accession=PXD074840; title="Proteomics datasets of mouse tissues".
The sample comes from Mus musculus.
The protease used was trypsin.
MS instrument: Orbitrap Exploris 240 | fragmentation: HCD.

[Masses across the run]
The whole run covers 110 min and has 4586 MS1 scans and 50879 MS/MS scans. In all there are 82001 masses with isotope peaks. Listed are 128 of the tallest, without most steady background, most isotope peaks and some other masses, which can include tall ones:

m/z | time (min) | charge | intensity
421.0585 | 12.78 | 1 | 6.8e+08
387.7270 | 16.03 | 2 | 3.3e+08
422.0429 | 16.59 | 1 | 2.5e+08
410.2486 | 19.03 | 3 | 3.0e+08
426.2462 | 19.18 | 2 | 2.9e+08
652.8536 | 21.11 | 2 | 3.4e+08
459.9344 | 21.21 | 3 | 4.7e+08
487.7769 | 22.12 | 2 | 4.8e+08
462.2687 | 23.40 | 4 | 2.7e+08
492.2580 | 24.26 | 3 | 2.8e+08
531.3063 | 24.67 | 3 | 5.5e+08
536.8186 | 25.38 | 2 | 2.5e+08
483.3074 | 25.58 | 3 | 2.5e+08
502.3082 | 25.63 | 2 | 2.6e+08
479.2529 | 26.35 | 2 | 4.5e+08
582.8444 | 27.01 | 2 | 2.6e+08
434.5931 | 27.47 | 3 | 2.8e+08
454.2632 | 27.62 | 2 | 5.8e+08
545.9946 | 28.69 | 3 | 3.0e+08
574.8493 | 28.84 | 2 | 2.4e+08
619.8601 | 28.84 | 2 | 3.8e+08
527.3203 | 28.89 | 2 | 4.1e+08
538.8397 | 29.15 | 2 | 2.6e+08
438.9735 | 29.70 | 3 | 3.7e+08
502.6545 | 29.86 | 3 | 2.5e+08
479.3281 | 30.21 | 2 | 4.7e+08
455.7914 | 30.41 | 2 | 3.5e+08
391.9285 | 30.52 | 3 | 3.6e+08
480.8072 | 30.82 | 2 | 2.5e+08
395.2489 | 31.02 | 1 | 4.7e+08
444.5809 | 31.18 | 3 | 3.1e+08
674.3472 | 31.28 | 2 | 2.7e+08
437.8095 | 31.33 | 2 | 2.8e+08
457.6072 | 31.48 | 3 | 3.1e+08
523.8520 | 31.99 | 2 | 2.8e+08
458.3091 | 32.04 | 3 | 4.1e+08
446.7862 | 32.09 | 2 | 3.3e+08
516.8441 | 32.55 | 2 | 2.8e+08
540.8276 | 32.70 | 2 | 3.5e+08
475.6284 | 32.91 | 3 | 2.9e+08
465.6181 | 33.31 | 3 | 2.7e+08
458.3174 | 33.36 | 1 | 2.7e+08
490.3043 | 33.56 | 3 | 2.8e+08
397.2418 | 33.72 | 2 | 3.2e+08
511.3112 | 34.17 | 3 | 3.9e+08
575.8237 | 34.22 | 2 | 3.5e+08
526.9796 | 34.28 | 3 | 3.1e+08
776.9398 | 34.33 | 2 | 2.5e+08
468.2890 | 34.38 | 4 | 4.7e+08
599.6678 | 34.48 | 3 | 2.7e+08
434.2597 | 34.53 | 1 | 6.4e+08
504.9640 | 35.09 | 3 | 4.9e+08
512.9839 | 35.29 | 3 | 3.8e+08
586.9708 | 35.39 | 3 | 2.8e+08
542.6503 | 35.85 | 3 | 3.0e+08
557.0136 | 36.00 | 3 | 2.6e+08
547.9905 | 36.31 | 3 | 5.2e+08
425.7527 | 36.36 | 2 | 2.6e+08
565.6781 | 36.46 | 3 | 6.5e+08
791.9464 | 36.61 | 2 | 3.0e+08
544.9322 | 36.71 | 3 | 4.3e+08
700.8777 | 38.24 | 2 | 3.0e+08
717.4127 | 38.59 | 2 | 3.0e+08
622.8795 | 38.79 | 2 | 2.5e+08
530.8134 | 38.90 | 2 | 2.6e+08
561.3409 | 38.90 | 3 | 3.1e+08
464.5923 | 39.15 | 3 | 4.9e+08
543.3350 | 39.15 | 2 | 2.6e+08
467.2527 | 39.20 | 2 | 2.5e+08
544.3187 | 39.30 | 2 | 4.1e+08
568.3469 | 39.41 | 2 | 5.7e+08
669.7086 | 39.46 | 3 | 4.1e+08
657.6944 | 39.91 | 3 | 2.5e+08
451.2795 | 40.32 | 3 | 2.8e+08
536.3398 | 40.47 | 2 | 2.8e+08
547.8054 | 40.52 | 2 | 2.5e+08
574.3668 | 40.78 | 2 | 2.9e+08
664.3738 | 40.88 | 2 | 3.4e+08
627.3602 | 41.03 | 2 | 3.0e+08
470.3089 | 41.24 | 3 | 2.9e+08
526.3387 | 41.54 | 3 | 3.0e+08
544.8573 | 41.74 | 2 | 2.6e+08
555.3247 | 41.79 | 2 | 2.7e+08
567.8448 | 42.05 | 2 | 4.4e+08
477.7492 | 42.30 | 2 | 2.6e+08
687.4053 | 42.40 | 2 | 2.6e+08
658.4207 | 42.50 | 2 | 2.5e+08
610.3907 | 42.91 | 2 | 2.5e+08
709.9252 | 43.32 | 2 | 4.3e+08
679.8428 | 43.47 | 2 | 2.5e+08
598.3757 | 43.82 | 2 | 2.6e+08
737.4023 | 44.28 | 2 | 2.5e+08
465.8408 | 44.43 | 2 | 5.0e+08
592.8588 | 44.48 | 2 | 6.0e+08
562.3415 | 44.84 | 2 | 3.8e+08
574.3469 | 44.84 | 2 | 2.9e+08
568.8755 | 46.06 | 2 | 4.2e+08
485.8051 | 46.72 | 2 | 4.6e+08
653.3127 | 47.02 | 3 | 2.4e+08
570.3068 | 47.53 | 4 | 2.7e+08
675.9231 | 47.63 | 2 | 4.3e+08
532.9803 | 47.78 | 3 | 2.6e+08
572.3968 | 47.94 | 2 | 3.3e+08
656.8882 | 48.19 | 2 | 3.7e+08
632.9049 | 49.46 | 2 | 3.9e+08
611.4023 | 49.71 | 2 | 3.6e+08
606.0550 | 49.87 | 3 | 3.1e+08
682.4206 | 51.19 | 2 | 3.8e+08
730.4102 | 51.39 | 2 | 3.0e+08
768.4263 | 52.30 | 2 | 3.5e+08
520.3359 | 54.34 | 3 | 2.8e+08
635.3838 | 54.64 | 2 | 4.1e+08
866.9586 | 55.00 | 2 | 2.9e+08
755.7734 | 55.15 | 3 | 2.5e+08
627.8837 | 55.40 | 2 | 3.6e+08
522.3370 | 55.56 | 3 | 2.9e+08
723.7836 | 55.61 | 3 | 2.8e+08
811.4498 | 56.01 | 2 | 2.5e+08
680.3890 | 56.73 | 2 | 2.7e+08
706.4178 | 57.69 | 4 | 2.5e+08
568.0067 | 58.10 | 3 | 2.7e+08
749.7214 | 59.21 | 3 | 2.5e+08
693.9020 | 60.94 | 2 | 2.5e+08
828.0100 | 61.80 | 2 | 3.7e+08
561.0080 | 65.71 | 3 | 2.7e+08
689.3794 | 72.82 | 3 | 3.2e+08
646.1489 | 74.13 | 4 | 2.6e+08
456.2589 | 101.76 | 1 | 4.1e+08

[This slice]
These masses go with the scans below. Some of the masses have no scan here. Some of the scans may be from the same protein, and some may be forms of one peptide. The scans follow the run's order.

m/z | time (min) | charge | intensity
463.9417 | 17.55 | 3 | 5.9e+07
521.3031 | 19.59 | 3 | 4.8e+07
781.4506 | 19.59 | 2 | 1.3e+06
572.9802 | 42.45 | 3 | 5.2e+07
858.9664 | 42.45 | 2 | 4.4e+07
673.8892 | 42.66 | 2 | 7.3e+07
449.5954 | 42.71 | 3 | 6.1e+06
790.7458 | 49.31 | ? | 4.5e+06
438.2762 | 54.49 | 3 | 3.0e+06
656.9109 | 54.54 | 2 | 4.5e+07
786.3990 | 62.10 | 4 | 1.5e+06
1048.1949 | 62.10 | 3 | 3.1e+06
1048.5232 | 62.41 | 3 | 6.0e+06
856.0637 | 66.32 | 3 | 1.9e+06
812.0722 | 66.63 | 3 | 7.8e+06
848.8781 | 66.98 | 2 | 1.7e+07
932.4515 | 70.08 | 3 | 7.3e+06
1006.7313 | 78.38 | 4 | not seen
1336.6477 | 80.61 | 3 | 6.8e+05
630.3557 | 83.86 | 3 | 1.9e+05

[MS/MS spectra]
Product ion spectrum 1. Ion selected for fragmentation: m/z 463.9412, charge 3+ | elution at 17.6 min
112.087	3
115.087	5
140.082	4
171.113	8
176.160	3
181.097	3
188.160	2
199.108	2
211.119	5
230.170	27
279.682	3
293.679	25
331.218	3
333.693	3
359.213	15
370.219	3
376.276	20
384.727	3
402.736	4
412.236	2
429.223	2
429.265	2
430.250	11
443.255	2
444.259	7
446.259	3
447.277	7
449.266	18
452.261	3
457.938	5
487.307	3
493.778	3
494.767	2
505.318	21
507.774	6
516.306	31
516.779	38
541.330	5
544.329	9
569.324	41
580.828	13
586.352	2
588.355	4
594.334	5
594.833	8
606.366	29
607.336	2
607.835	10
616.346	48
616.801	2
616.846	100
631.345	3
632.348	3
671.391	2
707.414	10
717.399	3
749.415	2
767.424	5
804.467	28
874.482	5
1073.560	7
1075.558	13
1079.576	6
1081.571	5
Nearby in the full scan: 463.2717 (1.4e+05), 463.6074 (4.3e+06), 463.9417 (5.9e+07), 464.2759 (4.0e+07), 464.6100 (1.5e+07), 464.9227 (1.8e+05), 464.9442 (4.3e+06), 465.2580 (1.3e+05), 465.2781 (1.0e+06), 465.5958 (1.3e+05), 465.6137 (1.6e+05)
Leading candidate: [TMT6plex]-EARPTTEK[TMT6plex]
Assignment confidence: 99%
Lower-ranked matches: none found
Source protein: Sarcosine dehydrogenase, mitochondrial (Sardh, Q99LB7)
Annotation: immonium R-NH3 112.087, cleaved tag 230.170, b3++ 293.679, a1 331.218, b4-NH3++ 333.693, b1 359.213, y1 376.276, y5++ 402.736, b2-H2O 412.236, b2 430.250, b6++ 443.255, prec-H2O+++ 457.938, y2-H2O 487.307, y2 505.318, b7++ 507.774, y7++ 516.306, b3-NH3 569.324, b3 586.352, y3-H2O 588.355, y3 606.366, y4 707.414, b5-NH3 767.424, y5 804.467

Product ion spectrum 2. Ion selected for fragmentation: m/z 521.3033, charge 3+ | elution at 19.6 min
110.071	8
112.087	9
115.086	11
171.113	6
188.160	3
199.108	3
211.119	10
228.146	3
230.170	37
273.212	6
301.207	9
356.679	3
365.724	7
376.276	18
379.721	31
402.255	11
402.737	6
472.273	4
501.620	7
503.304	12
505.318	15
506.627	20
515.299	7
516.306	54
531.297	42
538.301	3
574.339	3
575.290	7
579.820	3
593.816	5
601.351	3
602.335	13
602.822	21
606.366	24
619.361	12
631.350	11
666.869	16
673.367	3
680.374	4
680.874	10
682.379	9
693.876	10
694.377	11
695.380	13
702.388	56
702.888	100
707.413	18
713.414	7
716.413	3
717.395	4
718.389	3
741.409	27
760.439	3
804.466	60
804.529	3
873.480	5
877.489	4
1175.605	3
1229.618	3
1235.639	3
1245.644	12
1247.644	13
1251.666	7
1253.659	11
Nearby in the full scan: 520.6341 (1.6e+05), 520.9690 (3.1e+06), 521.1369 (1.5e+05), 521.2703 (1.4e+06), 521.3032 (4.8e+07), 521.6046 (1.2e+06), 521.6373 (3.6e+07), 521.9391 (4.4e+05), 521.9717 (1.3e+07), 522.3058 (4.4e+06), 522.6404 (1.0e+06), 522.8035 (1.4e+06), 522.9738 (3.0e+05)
Compared with scan 1, this peptide measures about 172.09 Da heavier. The peaks in common include that scan's y1, y2, y3, y4, y5, y5++ and y7++. Moved by the same mass, divided by the ion's charge: that scan's b1 to 531.297 (b3 here), b2 to 602.335 (b4 here), b3++ to 379.721 (b5++ here), b7++ to 593.816 (b9++ here).
Leading candidate: [TMT6plex]-ATEARPTTEK[TMT6plex]
Assignment confidence: 99%
Lower-ranked matches: none found
Source protein: Sarcosine dehydrogenase, mitochondrial (Sardh, Q99LB7)
Annotation: immonium R-NH3 112.087, internal PT-CO 171.113, internal PT 199.108, internal AR 228.146, cleaved tag 230.170, a1 273.212, b1 301.207, y1 376.276, b5++ 379.721, b2 402.255, y5++ 402.737, y6-NH3++ 472.273, a3 503.304, y2 505.318, prec-H2O+++ 515.299, y7++ 516.306, b3 531.297, a4 574.339, b9++ 593.816, b4 602.335, y3 606.366, y9++ 631.350, y4 707.413, b5-NH3 741.409, y5 804.466

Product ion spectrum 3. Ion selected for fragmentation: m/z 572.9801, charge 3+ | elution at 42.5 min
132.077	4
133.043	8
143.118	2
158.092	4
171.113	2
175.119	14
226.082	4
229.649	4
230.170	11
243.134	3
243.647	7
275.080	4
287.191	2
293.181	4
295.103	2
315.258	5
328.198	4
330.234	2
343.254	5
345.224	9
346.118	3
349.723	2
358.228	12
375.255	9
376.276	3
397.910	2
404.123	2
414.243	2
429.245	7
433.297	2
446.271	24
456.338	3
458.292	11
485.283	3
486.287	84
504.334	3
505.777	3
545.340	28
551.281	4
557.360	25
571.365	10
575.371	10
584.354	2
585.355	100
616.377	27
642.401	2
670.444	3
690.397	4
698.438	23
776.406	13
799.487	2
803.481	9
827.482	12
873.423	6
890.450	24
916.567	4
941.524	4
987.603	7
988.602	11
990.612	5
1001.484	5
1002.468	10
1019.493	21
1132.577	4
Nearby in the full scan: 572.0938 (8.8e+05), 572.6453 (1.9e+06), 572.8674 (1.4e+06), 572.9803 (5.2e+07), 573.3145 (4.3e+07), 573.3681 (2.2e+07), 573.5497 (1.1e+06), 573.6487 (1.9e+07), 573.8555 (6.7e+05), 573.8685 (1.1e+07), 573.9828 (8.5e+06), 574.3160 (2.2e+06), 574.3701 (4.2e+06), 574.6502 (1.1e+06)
Leading candidate: [TMT6plex]-GAQVIENC[Carbamidomethyl]AVTGIR
Assignment confidence: 99%
Lower-ranked matches: none found
Source protein: Sarcosine dehydrogenase, mitochondrial (Sardh, Q99LB7)
Annotation: immonium C(cam) 133.043, internal AV-CO 143.118, y1-NH3 158.092, internal AV 171.113, y1 175.119, cleaved tag 230.170, internal IE 243.134, internal NC[Carbamidomethyl] 275.080, b1 287.191, y3-NH3 328.198, a2 330.234, y3 345.224, internal NC[Carbamidomethyl]A 346.118, b2 358.228, internal ENC[Carbamidomethyl] 404.123, y4-NH3 429.245, y4 446.271, a3 458.292, b3 486.287, y5 545.340, a4 557.360, b4 585.355, y6 616.377, a5 670.444, b5 698.438, y7 776.406, a6 799.487, b6 827.482, y8-NH3 873.423, y8 890.450, b7 941.524, y9-H2O 1001.484, y9-NH3 1002.468, y9 1019.493, y10 1132.577
Another precursor seems to contribute: [TMT6plex]-ILDAAGK[TMT6plex], 2+, precursor 573.37. Ions: y1 376.276, y2 433.297, b2 456.338, y3 504.334, b3 571.365, y4 575.371, b4 642.401, y5 690.397, y6 803.481

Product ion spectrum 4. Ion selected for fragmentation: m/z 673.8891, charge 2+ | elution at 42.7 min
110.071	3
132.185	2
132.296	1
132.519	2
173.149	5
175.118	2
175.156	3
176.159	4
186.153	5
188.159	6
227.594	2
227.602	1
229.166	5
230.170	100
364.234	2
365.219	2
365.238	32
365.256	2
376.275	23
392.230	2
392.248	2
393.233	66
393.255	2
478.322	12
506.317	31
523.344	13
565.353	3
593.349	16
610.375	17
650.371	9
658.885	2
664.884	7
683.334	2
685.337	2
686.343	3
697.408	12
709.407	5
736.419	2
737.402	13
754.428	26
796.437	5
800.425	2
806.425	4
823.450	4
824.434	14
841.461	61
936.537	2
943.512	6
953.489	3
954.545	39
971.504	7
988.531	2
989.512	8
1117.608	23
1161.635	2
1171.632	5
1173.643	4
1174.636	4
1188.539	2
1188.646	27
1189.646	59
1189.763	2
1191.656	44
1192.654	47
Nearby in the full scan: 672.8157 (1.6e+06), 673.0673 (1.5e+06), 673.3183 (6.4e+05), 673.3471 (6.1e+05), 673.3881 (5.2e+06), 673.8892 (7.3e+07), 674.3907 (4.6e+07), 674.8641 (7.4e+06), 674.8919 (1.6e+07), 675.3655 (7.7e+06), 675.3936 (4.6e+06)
Leading candidate: [TMT6plex]-YISGSSFK[TMT6plex]
Assignment confidence: 99%
Lower-ranked matches: none found
Source protein: Estradiol 17 beta-dehydrogenase 5 (Akr1c6, P70694)
Annotation: cleaved tag 230.170, a1 365.238, y1 376.275, b1 393.233, a2 478.322, b2 506.317, y2 523.344, a3 565.353, b3 593.349, y3 610.375, b4 650.371, prec-H2O++ 664.884, y4 697.408, a5 709.407, y5-H2O 736.419, b5 737.402, y5 754.428, a6 796.437, b6-H2O 806.425, y6-H2O 823.450, b6 824.434, y6 841.461, y7-H2O 936.537, a7 943.512, b7-H2O 953.489, y7 954.545, b7 971.504

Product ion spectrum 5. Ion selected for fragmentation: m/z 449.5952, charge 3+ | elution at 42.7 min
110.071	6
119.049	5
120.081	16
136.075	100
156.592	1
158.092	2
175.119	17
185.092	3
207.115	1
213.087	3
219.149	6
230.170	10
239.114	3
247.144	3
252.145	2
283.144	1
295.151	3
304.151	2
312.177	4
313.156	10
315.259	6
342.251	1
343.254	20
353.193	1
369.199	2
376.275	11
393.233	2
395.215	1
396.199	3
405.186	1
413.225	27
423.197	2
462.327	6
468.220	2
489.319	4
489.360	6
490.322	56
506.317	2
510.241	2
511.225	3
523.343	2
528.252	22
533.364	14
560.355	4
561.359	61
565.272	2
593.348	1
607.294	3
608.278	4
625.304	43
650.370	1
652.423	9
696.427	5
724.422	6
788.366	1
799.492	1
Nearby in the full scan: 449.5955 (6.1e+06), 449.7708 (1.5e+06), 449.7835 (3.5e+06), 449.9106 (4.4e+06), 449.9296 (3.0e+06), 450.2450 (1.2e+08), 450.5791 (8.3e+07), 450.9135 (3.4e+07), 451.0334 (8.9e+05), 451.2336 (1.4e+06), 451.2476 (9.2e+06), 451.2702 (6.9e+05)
Same neutral mass as scan 4, in a different charge state and at about the same time. The peaks in common include that scan's b1, b2, b3, b4, y1 and y2.
Leading candidate: [TMT6plex]-YISGSSFK[TMT6plex]
Assignment confidence: 99%
Lower-ranked matches: none found
Source protein: Estradiol 17 beta-dehydrogenase 5 (Akr1c6, P70694)
Annotation: immonium F 120.081, immonium Y 136.075, cleaved tag 230.170, y1 376.275, b1 393.233, b2 506.317, y2 523.343, b3 593.348, b4 650.370
Another precursor seems to contribute: [TMT6plex]-LFAYPDTHR, 3+, precursor 450.25. Ions: y1 175.119, y2 312.177, y3 413.225, b2 490.322, y4 528.252, b3 561.359, y5 625.304, b4 724.422, y6 788.366

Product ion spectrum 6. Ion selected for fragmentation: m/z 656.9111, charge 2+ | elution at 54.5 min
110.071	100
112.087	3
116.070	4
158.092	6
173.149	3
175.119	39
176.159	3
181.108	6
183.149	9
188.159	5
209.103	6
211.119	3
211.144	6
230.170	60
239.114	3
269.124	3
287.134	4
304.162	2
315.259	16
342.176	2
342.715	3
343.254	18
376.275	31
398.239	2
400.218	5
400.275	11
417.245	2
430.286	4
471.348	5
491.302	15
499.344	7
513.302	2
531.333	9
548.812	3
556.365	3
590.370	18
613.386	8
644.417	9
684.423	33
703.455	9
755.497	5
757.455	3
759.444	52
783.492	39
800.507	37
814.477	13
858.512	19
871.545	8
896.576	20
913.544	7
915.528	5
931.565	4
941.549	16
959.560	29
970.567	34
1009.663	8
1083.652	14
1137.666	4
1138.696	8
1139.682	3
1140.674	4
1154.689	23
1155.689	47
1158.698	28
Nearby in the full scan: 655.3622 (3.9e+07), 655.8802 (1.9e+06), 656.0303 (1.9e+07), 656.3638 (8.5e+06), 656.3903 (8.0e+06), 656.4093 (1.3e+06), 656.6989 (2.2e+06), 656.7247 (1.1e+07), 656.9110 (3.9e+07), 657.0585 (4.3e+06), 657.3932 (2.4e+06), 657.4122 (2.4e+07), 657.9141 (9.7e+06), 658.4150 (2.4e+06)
Leading candidate: [TMT6plex]-LGVGGAVLLER
Assignment confidence: 99%
Lower-ranked matches: none found
Source protein: Sarcosine dehydrogenase, mitochondrial (Sardh, Q99LB7)
Annotation: immonium R-NH3 112.087, y1-NH3 158.092, y1 175.119, cleaved tag 230.170, y2-NH3 287.134, y2 304.162, a1 315.259, b1 343.254, y3-NH3 400.218, b2 400.275, y3 417.245, a3 471.348, b3 499.344, y4-NH3 513.302, b4 556.365, b5 613.386, b6 684.423, a7 755.497, y7 757.455, b7 783.492, y8 814.477, b8 896.576, y9 913.544, y10 970.567, b9 1009.663, b10 1138.696
Another precursor seems to contribute: [TMT6plex]-LSTLDVTHAPLVDK[TMT6plex], 3+, precursor 656.39. Ions: y1 376.275, b2 430.286, y2 491.302, b3 531.333, y3 590.370, b4 644.417, y4 703.455, b5 759.444, y5 800.507, b6 858.512, y6 871.545, b7 959.560

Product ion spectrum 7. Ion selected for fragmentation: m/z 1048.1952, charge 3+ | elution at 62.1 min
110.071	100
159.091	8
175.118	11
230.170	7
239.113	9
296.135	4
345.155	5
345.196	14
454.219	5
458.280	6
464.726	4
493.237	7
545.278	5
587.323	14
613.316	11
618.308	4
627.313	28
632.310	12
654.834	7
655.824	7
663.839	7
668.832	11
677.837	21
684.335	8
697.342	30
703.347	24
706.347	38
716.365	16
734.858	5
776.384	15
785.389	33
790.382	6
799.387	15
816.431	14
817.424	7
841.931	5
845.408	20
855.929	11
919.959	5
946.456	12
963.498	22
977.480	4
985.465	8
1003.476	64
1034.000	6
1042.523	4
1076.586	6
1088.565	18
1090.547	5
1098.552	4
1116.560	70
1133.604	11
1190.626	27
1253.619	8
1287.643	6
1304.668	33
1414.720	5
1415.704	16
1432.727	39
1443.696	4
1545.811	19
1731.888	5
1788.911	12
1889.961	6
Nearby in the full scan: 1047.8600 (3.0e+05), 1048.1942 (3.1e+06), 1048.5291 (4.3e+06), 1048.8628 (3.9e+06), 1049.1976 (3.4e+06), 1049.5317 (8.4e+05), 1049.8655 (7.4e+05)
Leading candidate: [TMT6plex]-DLEEETGLHTGWIQNGGLFIASNQQR
Assignment confidence: 99%
Lower-ranked matches: none found
Source protein: Sarcosine dehydrogenase, mitochondrial (Sardh, Q99LB7)
Annotation: immonium H 110.071, immonium W 159.091, y1 175.118, cleaved tag 230.170, internal HT 239.113, internal HTG 296.135, internal TGW 345.155, b1 345.196, b2 458.280, y4 545.278, b3 587.323, b9-H2O++ 618.308, b9++ 627.313, y5 632.310, b10-H2O++ 668.832, b10++ 677.837, b11-H2O++ 697.342, y6 703.347, b11++ 706.347, b4 716.365, b12-H2O++ 790.382, b12++ 799.387, y7 816.431, b5 845.408, b13++ 855.929, b14++ 919.959, b6 946.456, y8 963.498, b7-H2O 985.465, b7 1003.476, b17++ 1034.000, prec-NH3+++ 1042.523, y9 1076.586, a8 1088.565, b18++ 1090.547, b8-H2O 1098.552, b8 1116.560, y10 1133.604, y11 1190.626, b9 1253.619, y12-NH3 1287.643, y12 1304.668, y13-H2O 1414.720, y13-NH3 1415.704, y13 1432.727, y14 1545.811, y15 1731.888, y16 1788.911, y17 1889.961

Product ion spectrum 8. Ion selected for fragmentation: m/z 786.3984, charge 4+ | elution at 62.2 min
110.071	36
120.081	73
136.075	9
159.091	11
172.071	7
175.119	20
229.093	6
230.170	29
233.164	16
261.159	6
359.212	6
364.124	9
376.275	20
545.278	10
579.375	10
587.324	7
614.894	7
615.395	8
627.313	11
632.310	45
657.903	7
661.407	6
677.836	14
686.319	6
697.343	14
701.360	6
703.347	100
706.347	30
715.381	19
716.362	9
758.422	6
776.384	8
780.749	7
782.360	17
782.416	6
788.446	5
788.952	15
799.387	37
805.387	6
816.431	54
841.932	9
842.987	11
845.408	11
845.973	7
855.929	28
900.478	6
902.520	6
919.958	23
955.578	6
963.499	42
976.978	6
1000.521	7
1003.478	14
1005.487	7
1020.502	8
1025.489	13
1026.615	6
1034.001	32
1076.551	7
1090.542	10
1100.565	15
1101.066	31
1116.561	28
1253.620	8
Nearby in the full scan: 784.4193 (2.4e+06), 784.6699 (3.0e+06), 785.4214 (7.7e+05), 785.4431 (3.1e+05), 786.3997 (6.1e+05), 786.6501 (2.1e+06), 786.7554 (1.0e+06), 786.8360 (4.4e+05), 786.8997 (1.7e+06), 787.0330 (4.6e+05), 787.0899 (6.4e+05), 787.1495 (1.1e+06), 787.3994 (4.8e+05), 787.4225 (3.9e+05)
The same neutral mass as scan 7, in a different charge state and at about the same time. Shared peaks include that scan's b17++, b18++, y1, y4, y5, y6, y7 and y8.
Leading candidate: [TMT6plex]-DLEEETGLHTGWIQNGGLFIASNQQR
Assignment confidence: 99%
Lower-ranked matches: none found
Source protein: Sarcosine dehydrogenase, mitochondrial (Sardh, Q99LB7)
Annotation: immonium H 110.071, immonium F 120.081, immonium W 159.091, internal NG 172.071, y1 175.119, internal NGG 229.093, cleaved tag 230.170, internal LF-CO 233.164, internal LF 261.159, y4 545.278, b3 587.324, b9++ 627.313, y5 632.310, b10++ 677.836, y6-NH3 686.319, b11-H2O++ 697.343, y6 703.347, b11++ 706.347, b4 716.362, b12++ 799.387, y7 816.431, b5 845.408, b13++ 855.929, b14++ 919.958, y8 963.499, b15++ 976.978, b7 1003.478, b16++ 1005.487, b17-NH3++ 1025.489, b17++ 1034.001, b18++ 1090.542, b8 1116.561, b9 1253.620

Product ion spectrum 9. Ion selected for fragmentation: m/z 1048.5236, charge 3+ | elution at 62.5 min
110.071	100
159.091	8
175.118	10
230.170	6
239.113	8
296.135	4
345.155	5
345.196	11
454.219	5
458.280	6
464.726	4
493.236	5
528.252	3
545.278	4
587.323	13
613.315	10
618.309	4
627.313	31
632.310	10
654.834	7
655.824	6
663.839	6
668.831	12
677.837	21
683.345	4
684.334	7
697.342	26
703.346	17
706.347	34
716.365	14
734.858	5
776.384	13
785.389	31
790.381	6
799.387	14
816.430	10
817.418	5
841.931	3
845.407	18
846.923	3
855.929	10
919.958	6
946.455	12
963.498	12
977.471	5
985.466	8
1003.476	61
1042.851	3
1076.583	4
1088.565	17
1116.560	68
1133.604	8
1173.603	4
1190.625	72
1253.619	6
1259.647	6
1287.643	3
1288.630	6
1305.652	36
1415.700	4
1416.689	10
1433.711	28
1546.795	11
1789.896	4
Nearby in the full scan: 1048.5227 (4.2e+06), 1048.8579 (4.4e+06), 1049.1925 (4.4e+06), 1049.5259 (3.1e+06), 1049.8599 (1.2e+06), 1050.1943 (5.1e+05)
Relative to scan 8, this peptide measures about 0.98 Da heavier. Recurring here: that scan's b13++, b14++, y1, y4, y5, y6, y7 and y8. Moved by the same mass, divided by the ion's charge: that scan's b15++ to 977.471.
Leading candidate: [TMT6plex]-DLEEETGLHTGWIQN[Deamidated]GGLFIASNQQR
Assignment confidence: 99%
Lower-ranked matches: none found
Source protein: Sarcosine dehydrogenase, mitochondrial (Sardh, Q99LB7)
Annotation: immonium H 110.071, immonium W 159.091, y1 175.118, cleaved tag 230.170, internal HT 239.113, internal HTG 296.135, internal TGW 345.155, b1 345.196, b2 458.280, y4-NH3 528.252, y4 545.278, b3 587.323, b9-H2O++ 618.309, b9++ 627.313, y5 632.310, b10-H2O++ 668.831, b10++ 677.837, b11-H2O++ 697.342, y6 703.346, b11++ 706.347, b4 716.365, b12-H2O++ 790.381, b12++ 799.387, y7 816.430, a5 817.418, b5 845.407, b13-H2O++ 846.923, b13++ 855.929, b14++ 919.958, b6 946.455, y8 963.498, b15++ 977.471, b7-H2O 985.466, b7 1003.476, prec-NH3+++ 1042.851, y9 1076.583, a8 1088.565, b8 1116.560, y10 1133.604, y11-NH3 1173.603, y11 1190.625, b9 1253.619, y12-H2O 1287.643, y12-NH3 1288.630, y12 1305.652, y13-H2O 1415.700, y13-NH3 1416.689, y13 1433.711, y14 1546.795, y16 1789.896

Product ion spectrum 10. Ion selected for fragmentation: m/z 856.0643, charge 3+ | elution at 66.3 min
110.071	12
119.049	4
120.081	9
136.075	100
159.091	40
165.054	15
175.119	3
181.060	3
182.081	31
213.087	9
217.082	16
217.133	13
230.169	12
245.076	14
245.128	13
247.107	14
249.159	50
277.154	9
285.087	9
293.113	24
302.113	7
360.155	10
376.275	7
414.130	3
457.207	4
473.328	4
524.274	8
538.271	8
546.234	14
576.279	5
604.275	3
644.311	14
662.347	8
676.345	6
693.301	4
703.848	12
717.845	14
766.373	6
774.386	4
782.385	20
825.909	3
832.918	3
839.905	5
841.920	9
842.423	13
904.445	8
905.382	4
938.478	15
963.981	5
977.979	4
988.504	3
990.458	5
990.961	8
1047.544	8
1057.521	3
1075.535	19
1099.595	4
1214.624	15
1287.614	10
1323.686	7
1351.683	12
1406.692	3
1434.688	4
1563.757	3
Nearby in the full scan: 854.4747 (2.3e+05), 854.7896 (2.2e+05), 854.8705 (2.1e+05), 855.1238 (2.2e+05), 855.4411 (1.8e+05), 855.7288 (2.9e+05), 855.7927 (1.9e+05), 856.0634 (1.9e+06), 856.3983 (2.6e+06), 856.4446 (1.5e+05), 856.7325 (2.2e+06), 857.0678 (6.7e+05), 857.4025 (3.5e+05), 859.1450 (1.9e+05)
Leading candidate: YISGSSFK[TMT6plex]DHPDFPFWDEY
Assignment confidence: 85%
Lower-ranked matches: none found
Source protein: Estradiol 17 beta-dehydrogenase 5 (Akr1c6, P70694)
Annotation: immonium H 110.071, immonium F 120.081, immonium Y 136.075, immonium W 159.091, y1 182.081, internal PD 213.087, internal DE-CO 217.082, internal FP-CO 217.133, cleaved tag 230.169, internal DE 245.076, internal FP 245.128, a2 249.159, b2 277.154, y2-H2O 293.113, internal WD 302.113, internal PDF 360.155, internal PDFP 457.207, internal PFWD 546.234, internal PDFPF 604.275, b10++ 676.345, b12++ 782.385, b14++ 904.445, b15++ 977.979, b8 1099.595, b9 1214.624, a10 1323.686, b10 1351.683, b12 1563.757

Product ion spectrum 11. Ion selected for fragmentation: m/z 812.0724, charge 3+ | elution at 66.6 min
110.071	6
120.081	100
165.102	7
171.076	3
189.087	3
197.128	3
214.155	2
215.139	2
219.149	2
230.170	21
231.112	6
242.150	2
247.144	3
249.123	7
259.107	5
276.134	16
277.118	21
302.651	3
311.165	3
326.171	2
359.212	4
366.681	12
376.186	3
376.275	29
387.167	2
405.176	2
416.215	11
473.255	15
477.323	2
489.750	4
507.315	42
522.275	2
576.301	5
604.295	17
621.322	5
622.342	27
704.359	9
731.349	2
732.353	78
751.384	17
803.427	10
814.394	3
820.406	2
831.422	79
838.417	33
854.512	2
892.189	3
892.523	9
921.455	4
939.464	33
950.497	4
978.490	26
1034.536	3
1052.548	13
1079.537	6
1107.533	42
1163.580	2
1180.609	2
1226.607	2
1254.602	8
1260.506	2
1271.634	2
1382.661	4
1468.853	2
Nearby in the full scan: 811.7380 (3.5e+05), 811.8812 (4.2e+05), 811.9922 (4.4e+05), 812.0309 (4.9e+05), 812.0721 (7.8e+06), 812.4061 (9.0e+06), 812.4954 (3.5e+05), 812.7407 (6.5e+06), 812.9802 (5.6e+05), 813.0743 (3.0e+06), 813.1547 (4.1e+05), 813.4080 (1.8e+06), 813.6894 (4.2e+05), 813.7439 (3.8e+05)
Leading candidate: [TMT6plex]-ENMQVFEFQLTSEDMK[TMT6plex]
Assignment confidence: 99%
Lower-ranked matches: none found
Source protein: Estradiol 17 beta-dehydrogenase 5 (Akr1c6, P70694)
Annotation: immonium F 120.081, internal TS-H2O 171.076, internal TS 189.087, internal LT-H2O 197.128, internal QL-CO 214.155, internal LT 215.139, internal VF-CO 219.149, cleaved tag 230.170, internal QL 242.150, internal VF 247.144, internal FE-CO 249.123, internal FE-H2O 259.107, internal FQ 276.134, internal FE 277.118, b1 359.212, internal VFE 376.186, y1 376.275, internal EFQ-H2O 387.167, internal EFQ 405.176, b2 473.255, y2 507.315, a3 576.301, b3 604.295, y3 622.342, a4 704.359, b4 732.353, y4 751.384, a5 803.427, b5-NH3 814.394, y5-H2O 820.406, b5 831.422, y5 838.417, y6-H2O 921.455, y6 939.464, a6 950.497, b6 978.490, y7-H2O 1034.536, y7 1052.548, a7 1079.537, b7 1107.533, y8-NH3 1163.580, y8 1180.609, a8 1226.607, b8 1254.602, b9 1382.661

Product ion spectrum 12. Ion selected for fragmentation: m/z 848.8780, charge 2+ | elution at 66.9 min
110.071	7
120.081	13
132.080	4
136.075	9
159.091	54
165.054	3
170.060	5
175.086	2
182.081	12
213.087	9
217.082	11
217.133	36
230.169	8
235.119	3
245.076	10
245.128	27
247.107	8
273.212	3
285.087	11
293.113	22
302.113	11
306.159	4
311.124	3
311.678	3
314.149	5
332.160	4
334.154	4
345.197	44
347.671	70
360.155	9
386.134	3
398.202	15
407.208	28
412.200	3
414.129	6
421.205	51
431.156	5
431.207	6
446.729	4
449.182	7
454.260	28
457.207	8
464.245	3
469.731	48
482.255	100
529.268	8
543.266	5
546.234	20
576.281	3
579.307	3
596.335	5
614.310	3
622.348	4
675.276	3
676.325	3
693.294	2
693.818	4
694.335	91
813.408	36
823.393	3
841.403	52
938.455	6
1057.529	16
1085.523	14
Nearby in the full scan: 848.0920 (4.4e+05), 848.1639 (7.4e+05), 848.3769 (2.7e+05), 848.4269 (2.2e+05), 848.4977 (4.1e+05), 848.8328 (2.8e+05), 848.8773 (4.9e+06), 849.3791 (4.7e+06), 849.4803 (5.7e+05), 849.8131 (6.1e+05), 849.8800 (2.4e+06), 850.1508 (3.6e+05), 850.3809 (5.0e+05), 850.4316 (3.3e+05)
Against scan 10, the neutral mass is about 869.43 Da lighter. Recurring here: that scan's y1. Shifted by that mass, divided by the ion's charge: that scan's b9 to 345.197 (b1 here), b10 to 482.255 (b2 here), b12 to 694.335 (b4 here), b14++ to 469.731 (b6++ here), b15++ to 543.266 (b7++ here).
Leading candidate: [TMT6plex]-DHPDFPFWDEY
Assignment confidence: 99%
Lower-ranked matches: none found
Source protein: Estradiol 17 beta-dehydrogenase 5 (Akr1c6, P70694)
Annotation: immonium H 110.071, immonium F 120.081, immonium Y 136.075, immonium W 159.091, y1 182.081, internal PD 213.087, internal DE-CO 217.082, internal FP-CO 217.133, cleaved tag 230.169, internal HP 235.119, internal DE 245.076, internal FP 245.128, y2-H2O 293.113, internal WD 302.113, internal FW-CO 306.159, y2 311.124, internal FW 334.154, b1 345.197, internal PDF 360.155, b5-H2O++ 412.200, b5++ 421.205, internal WDE 431.156, internal PFW 431.207, internal FWD 449.182, a2 454.260, internal PDFP 457.207, b2-H2O 464.245, b6++ 469.731, b2 482.255, b7++ 543.266, internal PFWD 546.234, b3 579.307, internal PFWDE 675.276, b4-H2O 676.325, b9++ 693.818, b4 694.335, a5 813.408, b5-H2O 823.393, b5 841.403, b6 938.455, a7 1057.529, b7 1085.523

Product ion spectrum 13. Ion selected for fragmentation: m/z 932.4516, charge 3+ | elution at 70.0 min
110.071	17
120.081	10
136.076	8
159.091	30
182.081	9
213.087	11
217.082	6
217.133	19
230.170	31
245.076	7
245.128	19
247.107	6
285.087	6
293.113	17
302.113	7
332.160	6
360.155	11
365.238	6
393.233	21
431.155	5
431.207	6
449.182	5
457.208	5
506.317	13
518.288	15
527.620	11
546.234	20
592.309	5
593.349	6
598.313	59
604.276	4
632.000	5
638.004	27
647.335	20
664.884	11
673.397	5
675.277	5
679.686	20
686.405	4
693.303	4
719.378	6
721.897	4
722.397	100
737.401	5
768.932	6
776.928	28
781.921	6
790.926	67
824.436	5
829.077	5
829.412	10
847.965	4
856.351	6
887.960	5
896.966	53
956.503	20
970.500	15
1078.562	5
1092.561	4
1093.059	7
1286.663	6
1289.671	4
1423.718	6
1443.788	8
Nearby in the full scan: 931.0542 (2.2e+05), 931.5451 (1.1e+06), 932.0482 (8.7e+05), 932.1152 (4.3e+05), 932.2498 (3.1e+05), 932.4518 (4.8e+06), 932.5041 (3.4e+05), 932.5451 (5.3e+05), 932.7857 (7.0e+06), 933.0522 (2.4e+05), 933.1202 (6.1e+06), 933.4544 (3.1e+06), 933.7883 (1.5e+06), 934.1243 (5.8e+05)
Against scan 10, this peptide measures about 229.16 Da heavier. Recurring here: that scan's y1. Shifted by that mass, divided by the ion's charge: scan 10's b2 to 506.317, b9 to 1443.788, b10++ to 790.926, b12++ to 896.966, b15++ to 1092.561.
Leading candidate: [TMT6plex]-YISGSSFK[TMT6plex]DHPDFPFWDEY
Assignment confidence: 99%
Lower-ranked matches: none found
Source protein: Estradiol 17 beta-dehydrogenase 5 (Akr1c6, P70694)
Annotation: immonium H 110.071, immonium F 120.081, immonium Y 136.076, immonium W 159.091, y1 182.081, internal PD 213.087, internal DE-CO 217.082, internal FP-CO 217.133, cleaved tag 230.170, internal DE 245.076, internal FP 245.128, y2-H2O 293.113, internal WD 302.113, internal PDF 360.155, a1 365.238, b1 393.233, internal WDE 431.155, internal PFW 431.207, internal FWD 449.182, internal PDFP 457.208, b2 506.317, internal PFWD 546.234, b3 593.349, internal PDFPF 604.276, b8++ 664.884, internal PFWDE 675.277, b9++ 722.397, b5 737.401, b10-H2O++ 781.921, b10++ 790.926, b6 824.436, y6 856.351, b12-H2O++ 887.960, b12++ 896.966, b13++ 970.500, b15++ 1092.561, b15++ 13C 1093.059, b9 1443.788

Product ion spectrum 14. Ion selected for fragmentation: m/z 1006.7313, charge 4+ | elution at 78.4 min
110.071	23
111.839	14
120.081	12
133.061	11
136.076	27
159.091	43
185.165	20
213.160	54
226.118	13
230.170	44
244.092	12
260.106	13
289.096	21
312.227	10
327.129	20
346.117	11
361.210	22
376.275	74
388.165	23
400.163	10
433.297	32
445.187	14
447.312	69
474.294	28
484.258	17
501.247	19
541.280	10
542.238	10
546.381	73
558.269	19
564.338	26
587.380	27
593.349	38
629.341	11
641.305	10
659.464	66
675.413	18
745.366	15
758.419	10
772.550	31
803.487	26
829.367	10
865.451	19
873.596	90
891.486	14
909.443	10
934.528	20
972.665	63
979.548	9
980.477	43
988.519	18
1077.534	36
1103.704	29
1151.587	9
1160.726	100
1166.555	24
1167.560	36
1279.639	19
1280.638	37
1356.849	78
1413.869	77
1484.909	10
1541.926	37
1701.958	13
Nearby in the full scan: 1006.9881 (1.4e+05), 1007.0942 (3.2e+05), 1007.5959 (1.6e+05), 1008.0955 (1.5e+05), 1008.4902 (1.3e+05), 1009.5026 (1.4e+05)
Leading candidate: [TMT6plex]-SLYPLMNVDDLYGTLYVPQDGTM[Oxidation]DPAGTC[Carbamidomethyl]TTLTR
Assignment confidence: 50%
Lower-ranked matches: [TMT6plex]-SLYPLM[Oxidation]NVDDLYGTLYVPQDGTMDPAGTC[Carbamidomethyl]TTLTR (confidence 10%)
Source protein: Sarcosine dehydrogenase, mitochondrial (Sardh, Q99LB7), if the peptide is right
Annotation under the best match: immonium Y 136.076, cleaved tag 230.170, b3 593.349, b5 803.487, y8 909.443, b6 934.528, y9 980.477, y10 1077.534

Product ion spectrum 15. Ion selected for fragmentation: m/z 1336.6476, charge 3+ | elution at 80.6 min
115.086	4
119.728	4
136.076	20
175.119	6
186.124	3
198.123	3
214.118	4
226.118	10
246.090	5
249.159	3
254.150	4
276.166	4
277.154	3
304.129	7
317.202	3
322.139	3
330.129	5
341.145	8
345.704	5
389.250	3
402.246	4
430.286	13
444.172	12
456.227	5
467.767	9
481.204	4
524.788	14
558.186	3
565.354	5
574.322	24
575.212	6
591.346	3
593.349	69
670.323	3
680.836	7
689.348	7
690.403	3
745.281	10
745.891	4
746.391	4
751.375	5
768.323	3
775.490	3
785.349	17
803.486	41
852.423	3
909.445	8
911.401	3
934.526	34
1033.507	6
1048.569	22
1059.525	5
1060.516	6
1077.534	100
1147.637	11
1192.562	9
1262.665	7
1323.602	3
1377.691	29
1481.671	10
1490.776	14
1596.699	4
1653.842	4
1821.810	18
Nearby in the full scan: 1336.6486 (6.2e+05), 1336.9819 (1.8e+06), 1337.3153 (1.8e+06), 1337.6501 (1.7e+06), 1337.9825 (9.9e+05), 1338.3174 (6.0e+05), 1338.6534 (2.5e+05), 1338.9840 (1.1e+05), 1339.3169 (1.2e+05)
Leading candidate: [TMT6plex]-SLYPLMNVDDLYGTLYVPQDGTMDPAGTC[Carbamidomethyl]TTLTR
Assignment confidence: 99%
Lower-ranked matches: none found
Source protein: Sarcosine dehydrogenase, mitochondrial (Sardh, Q99LB7)
Annotation: immonium Y 136.076, y1 175.119, y3-H2O++ 186.124, internal PQ-CO 198.123, internal NV 214.118, internal PQ 226.118, internal MN 246.090, internal LY-CO 249.159, y2 276.166, internal LY 277.154, internal YGT-H2O 304.129, b1 317.202, internal YGT 322.139, internal VDD 330.129, internal PQD 341.145, y3 389.250, b2 430.286, internal NVDD 444.172, internal PLMN 456.227, a3 565.354, y5-NH3 574.322, y5 591.346, b3 593.349, internal PLMNVD 670.323, b4 690.403, y6 751.375, a5 775.490, b5 803.486, y7 852.423, y8 909.445, y17++ 911.401, b6 934.526, b7 1048.569, y10-H2O 1059.525, y10-NH3 1060.516, y10 1077.534, b8 1147.637, y11 1192.562, b9 1262.665, y12 1323.602, b10 1377.691, y14 1481.671, b11 1490.776, y15 1596.699, b12 1653.842, y17 1821.810

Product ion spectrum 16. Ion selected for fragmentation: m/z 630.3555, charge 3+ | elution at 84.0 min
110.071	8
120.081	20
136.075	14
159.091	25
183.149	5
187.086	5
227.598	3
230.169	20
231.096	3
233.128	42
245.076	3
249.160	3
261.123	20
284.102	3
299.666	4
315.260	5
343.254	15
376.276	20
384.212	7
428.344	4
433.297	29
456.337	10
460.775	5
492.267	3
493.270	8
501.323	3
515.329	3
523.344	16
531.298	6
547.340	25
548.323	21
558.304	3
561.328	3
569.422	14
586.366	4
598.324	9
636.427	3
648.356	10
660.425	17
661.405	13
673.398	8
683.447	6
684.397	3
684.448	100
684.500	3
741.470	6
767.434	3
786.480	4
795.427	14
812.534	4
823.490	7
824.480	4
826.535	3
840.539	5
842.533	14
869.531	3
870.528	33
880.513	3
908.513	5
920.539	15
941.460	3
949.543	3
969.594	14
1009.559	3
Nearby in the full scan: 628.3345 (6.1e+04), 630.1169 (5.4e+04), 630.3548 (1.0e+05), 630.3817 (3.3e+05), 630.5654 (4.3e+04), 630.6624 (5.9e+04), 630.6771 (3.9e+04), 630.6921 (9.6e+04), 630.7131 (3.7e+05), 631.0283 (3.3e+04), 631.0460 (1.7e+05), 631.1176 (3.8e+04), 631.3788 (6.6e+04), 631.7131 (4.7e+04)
Leading candidate: [TMT6plex]-MLSSFLTEDLFK[TMT6plex]
Assignment confidence: 90%
Lower-ranked matches: none found
Source protein: Aminopeptidase N (Anpep, P97449)
Annotation: immonium F 120.081, cleaved tag 230.169, y1 376.276, y2 523.344, b3 561.328, y3 636.427, b4 648.356, a5 767.434, b5 795.427, a6 880.513, b6 908.513, b7 1009.559

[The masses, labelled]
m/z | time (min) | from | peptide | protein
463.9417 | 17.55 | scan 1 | [TMT6plex]-EARPTTEK[TMT6plex] | Sardh
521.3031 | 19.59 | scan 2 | [TMT6plex]-ATEARPTTEK[TMT6plex] | Sardh
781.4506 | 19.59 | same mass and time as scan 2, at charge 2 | [TMT6plex]-ATEARPTTEK[TMT6plex] | Sardh
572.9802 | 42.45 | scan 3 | [TMT6plex]-GAQVIENC[Carbamidomethyl]AVTGIR | Sardh
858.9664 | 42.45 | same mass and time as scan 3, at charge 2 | [TMT6plex]-GAQVIENC[Carbamidomethyl]AVTGIR | Sardh
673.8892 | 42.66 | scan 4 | [TMT6plex]-YISGSSFK[TMT6plex] | Akr1c6
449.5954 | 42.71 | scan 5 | [TMT6plex]-YISGSSFK[TMT6plex] | Akr1c6
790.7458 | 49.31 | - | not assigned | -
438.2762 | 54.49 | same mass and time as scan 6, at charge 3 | [TMT6plex]-LGVGGAVLLER | Sardh
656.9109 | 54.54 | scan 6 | [TMT6plex]-LGVGGAVLLER | Sardh
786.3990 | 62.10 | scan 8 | [TMT6plex]-DLEEETGLHTGWIQNGGLFIASNQQR | Sardh
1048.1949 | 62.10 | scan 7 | [TMT6plex]-DLEEETGLHTGWIQNGGLFIASNQQR | Sardh
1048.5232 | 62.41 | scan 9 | [TMT6plex]-DLEEETGLHTGWIQN[Deamidated]GGLFIASNQQR | Sardh
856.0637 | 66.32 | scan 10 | YISGSSFK[TMT6plex]DHPDFPFWDEY | Akr1c6
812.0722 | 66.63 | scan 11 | [TMT6plex]-ENMQVFEFQLTSEDMK[TMT6plex] | Akr1c6
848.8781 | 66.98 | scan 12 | [TMT6plex]-DHPDFPFWDEY | Akr1c6
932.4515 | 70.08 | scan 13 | [TMT6plex]-YISGSSFK[TMT6plex]DHPDFPFWDEY | Akr1c6
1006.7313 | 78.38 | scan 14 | [TMT6plex]-SLYPLMNVDDLYGTLYVPQDGTM[Oxidation]DPAGTC[Carbamidomethyl]TTLTR (uncertain) | Sardh, if the peptide is right
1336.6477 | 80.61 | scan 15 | [TMT6plex]-SLYPLMNVDDLYGTLYVPQDGTMDPAGTC[Carbamidomethyl]TTLTR | Sardh
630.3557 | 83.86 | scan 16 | [TMT6plex]-MLSSFLTEDLFK[TMT6plex] | Anpep

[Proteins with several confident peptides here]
- Scans 1, 2, 3, 6, 7, 8, 9 and 15: 6 peptides of Sarcosine dehydrogenase, mitochondrial (Sardh, Q99LB7). These scans cover residues 29-38, 89-99, 137-162, 190-223 and 229-242 of its 919 residues. Scan 14 may belong here too.
- Scans 4, 5, 10, 11, 12 and 13: 4 peptides of Estradiol 17 beta-dehydrogenase 5 (Akr1c6, P70694). These scans cover residues 279-294 and 305-323 of its 323 residues.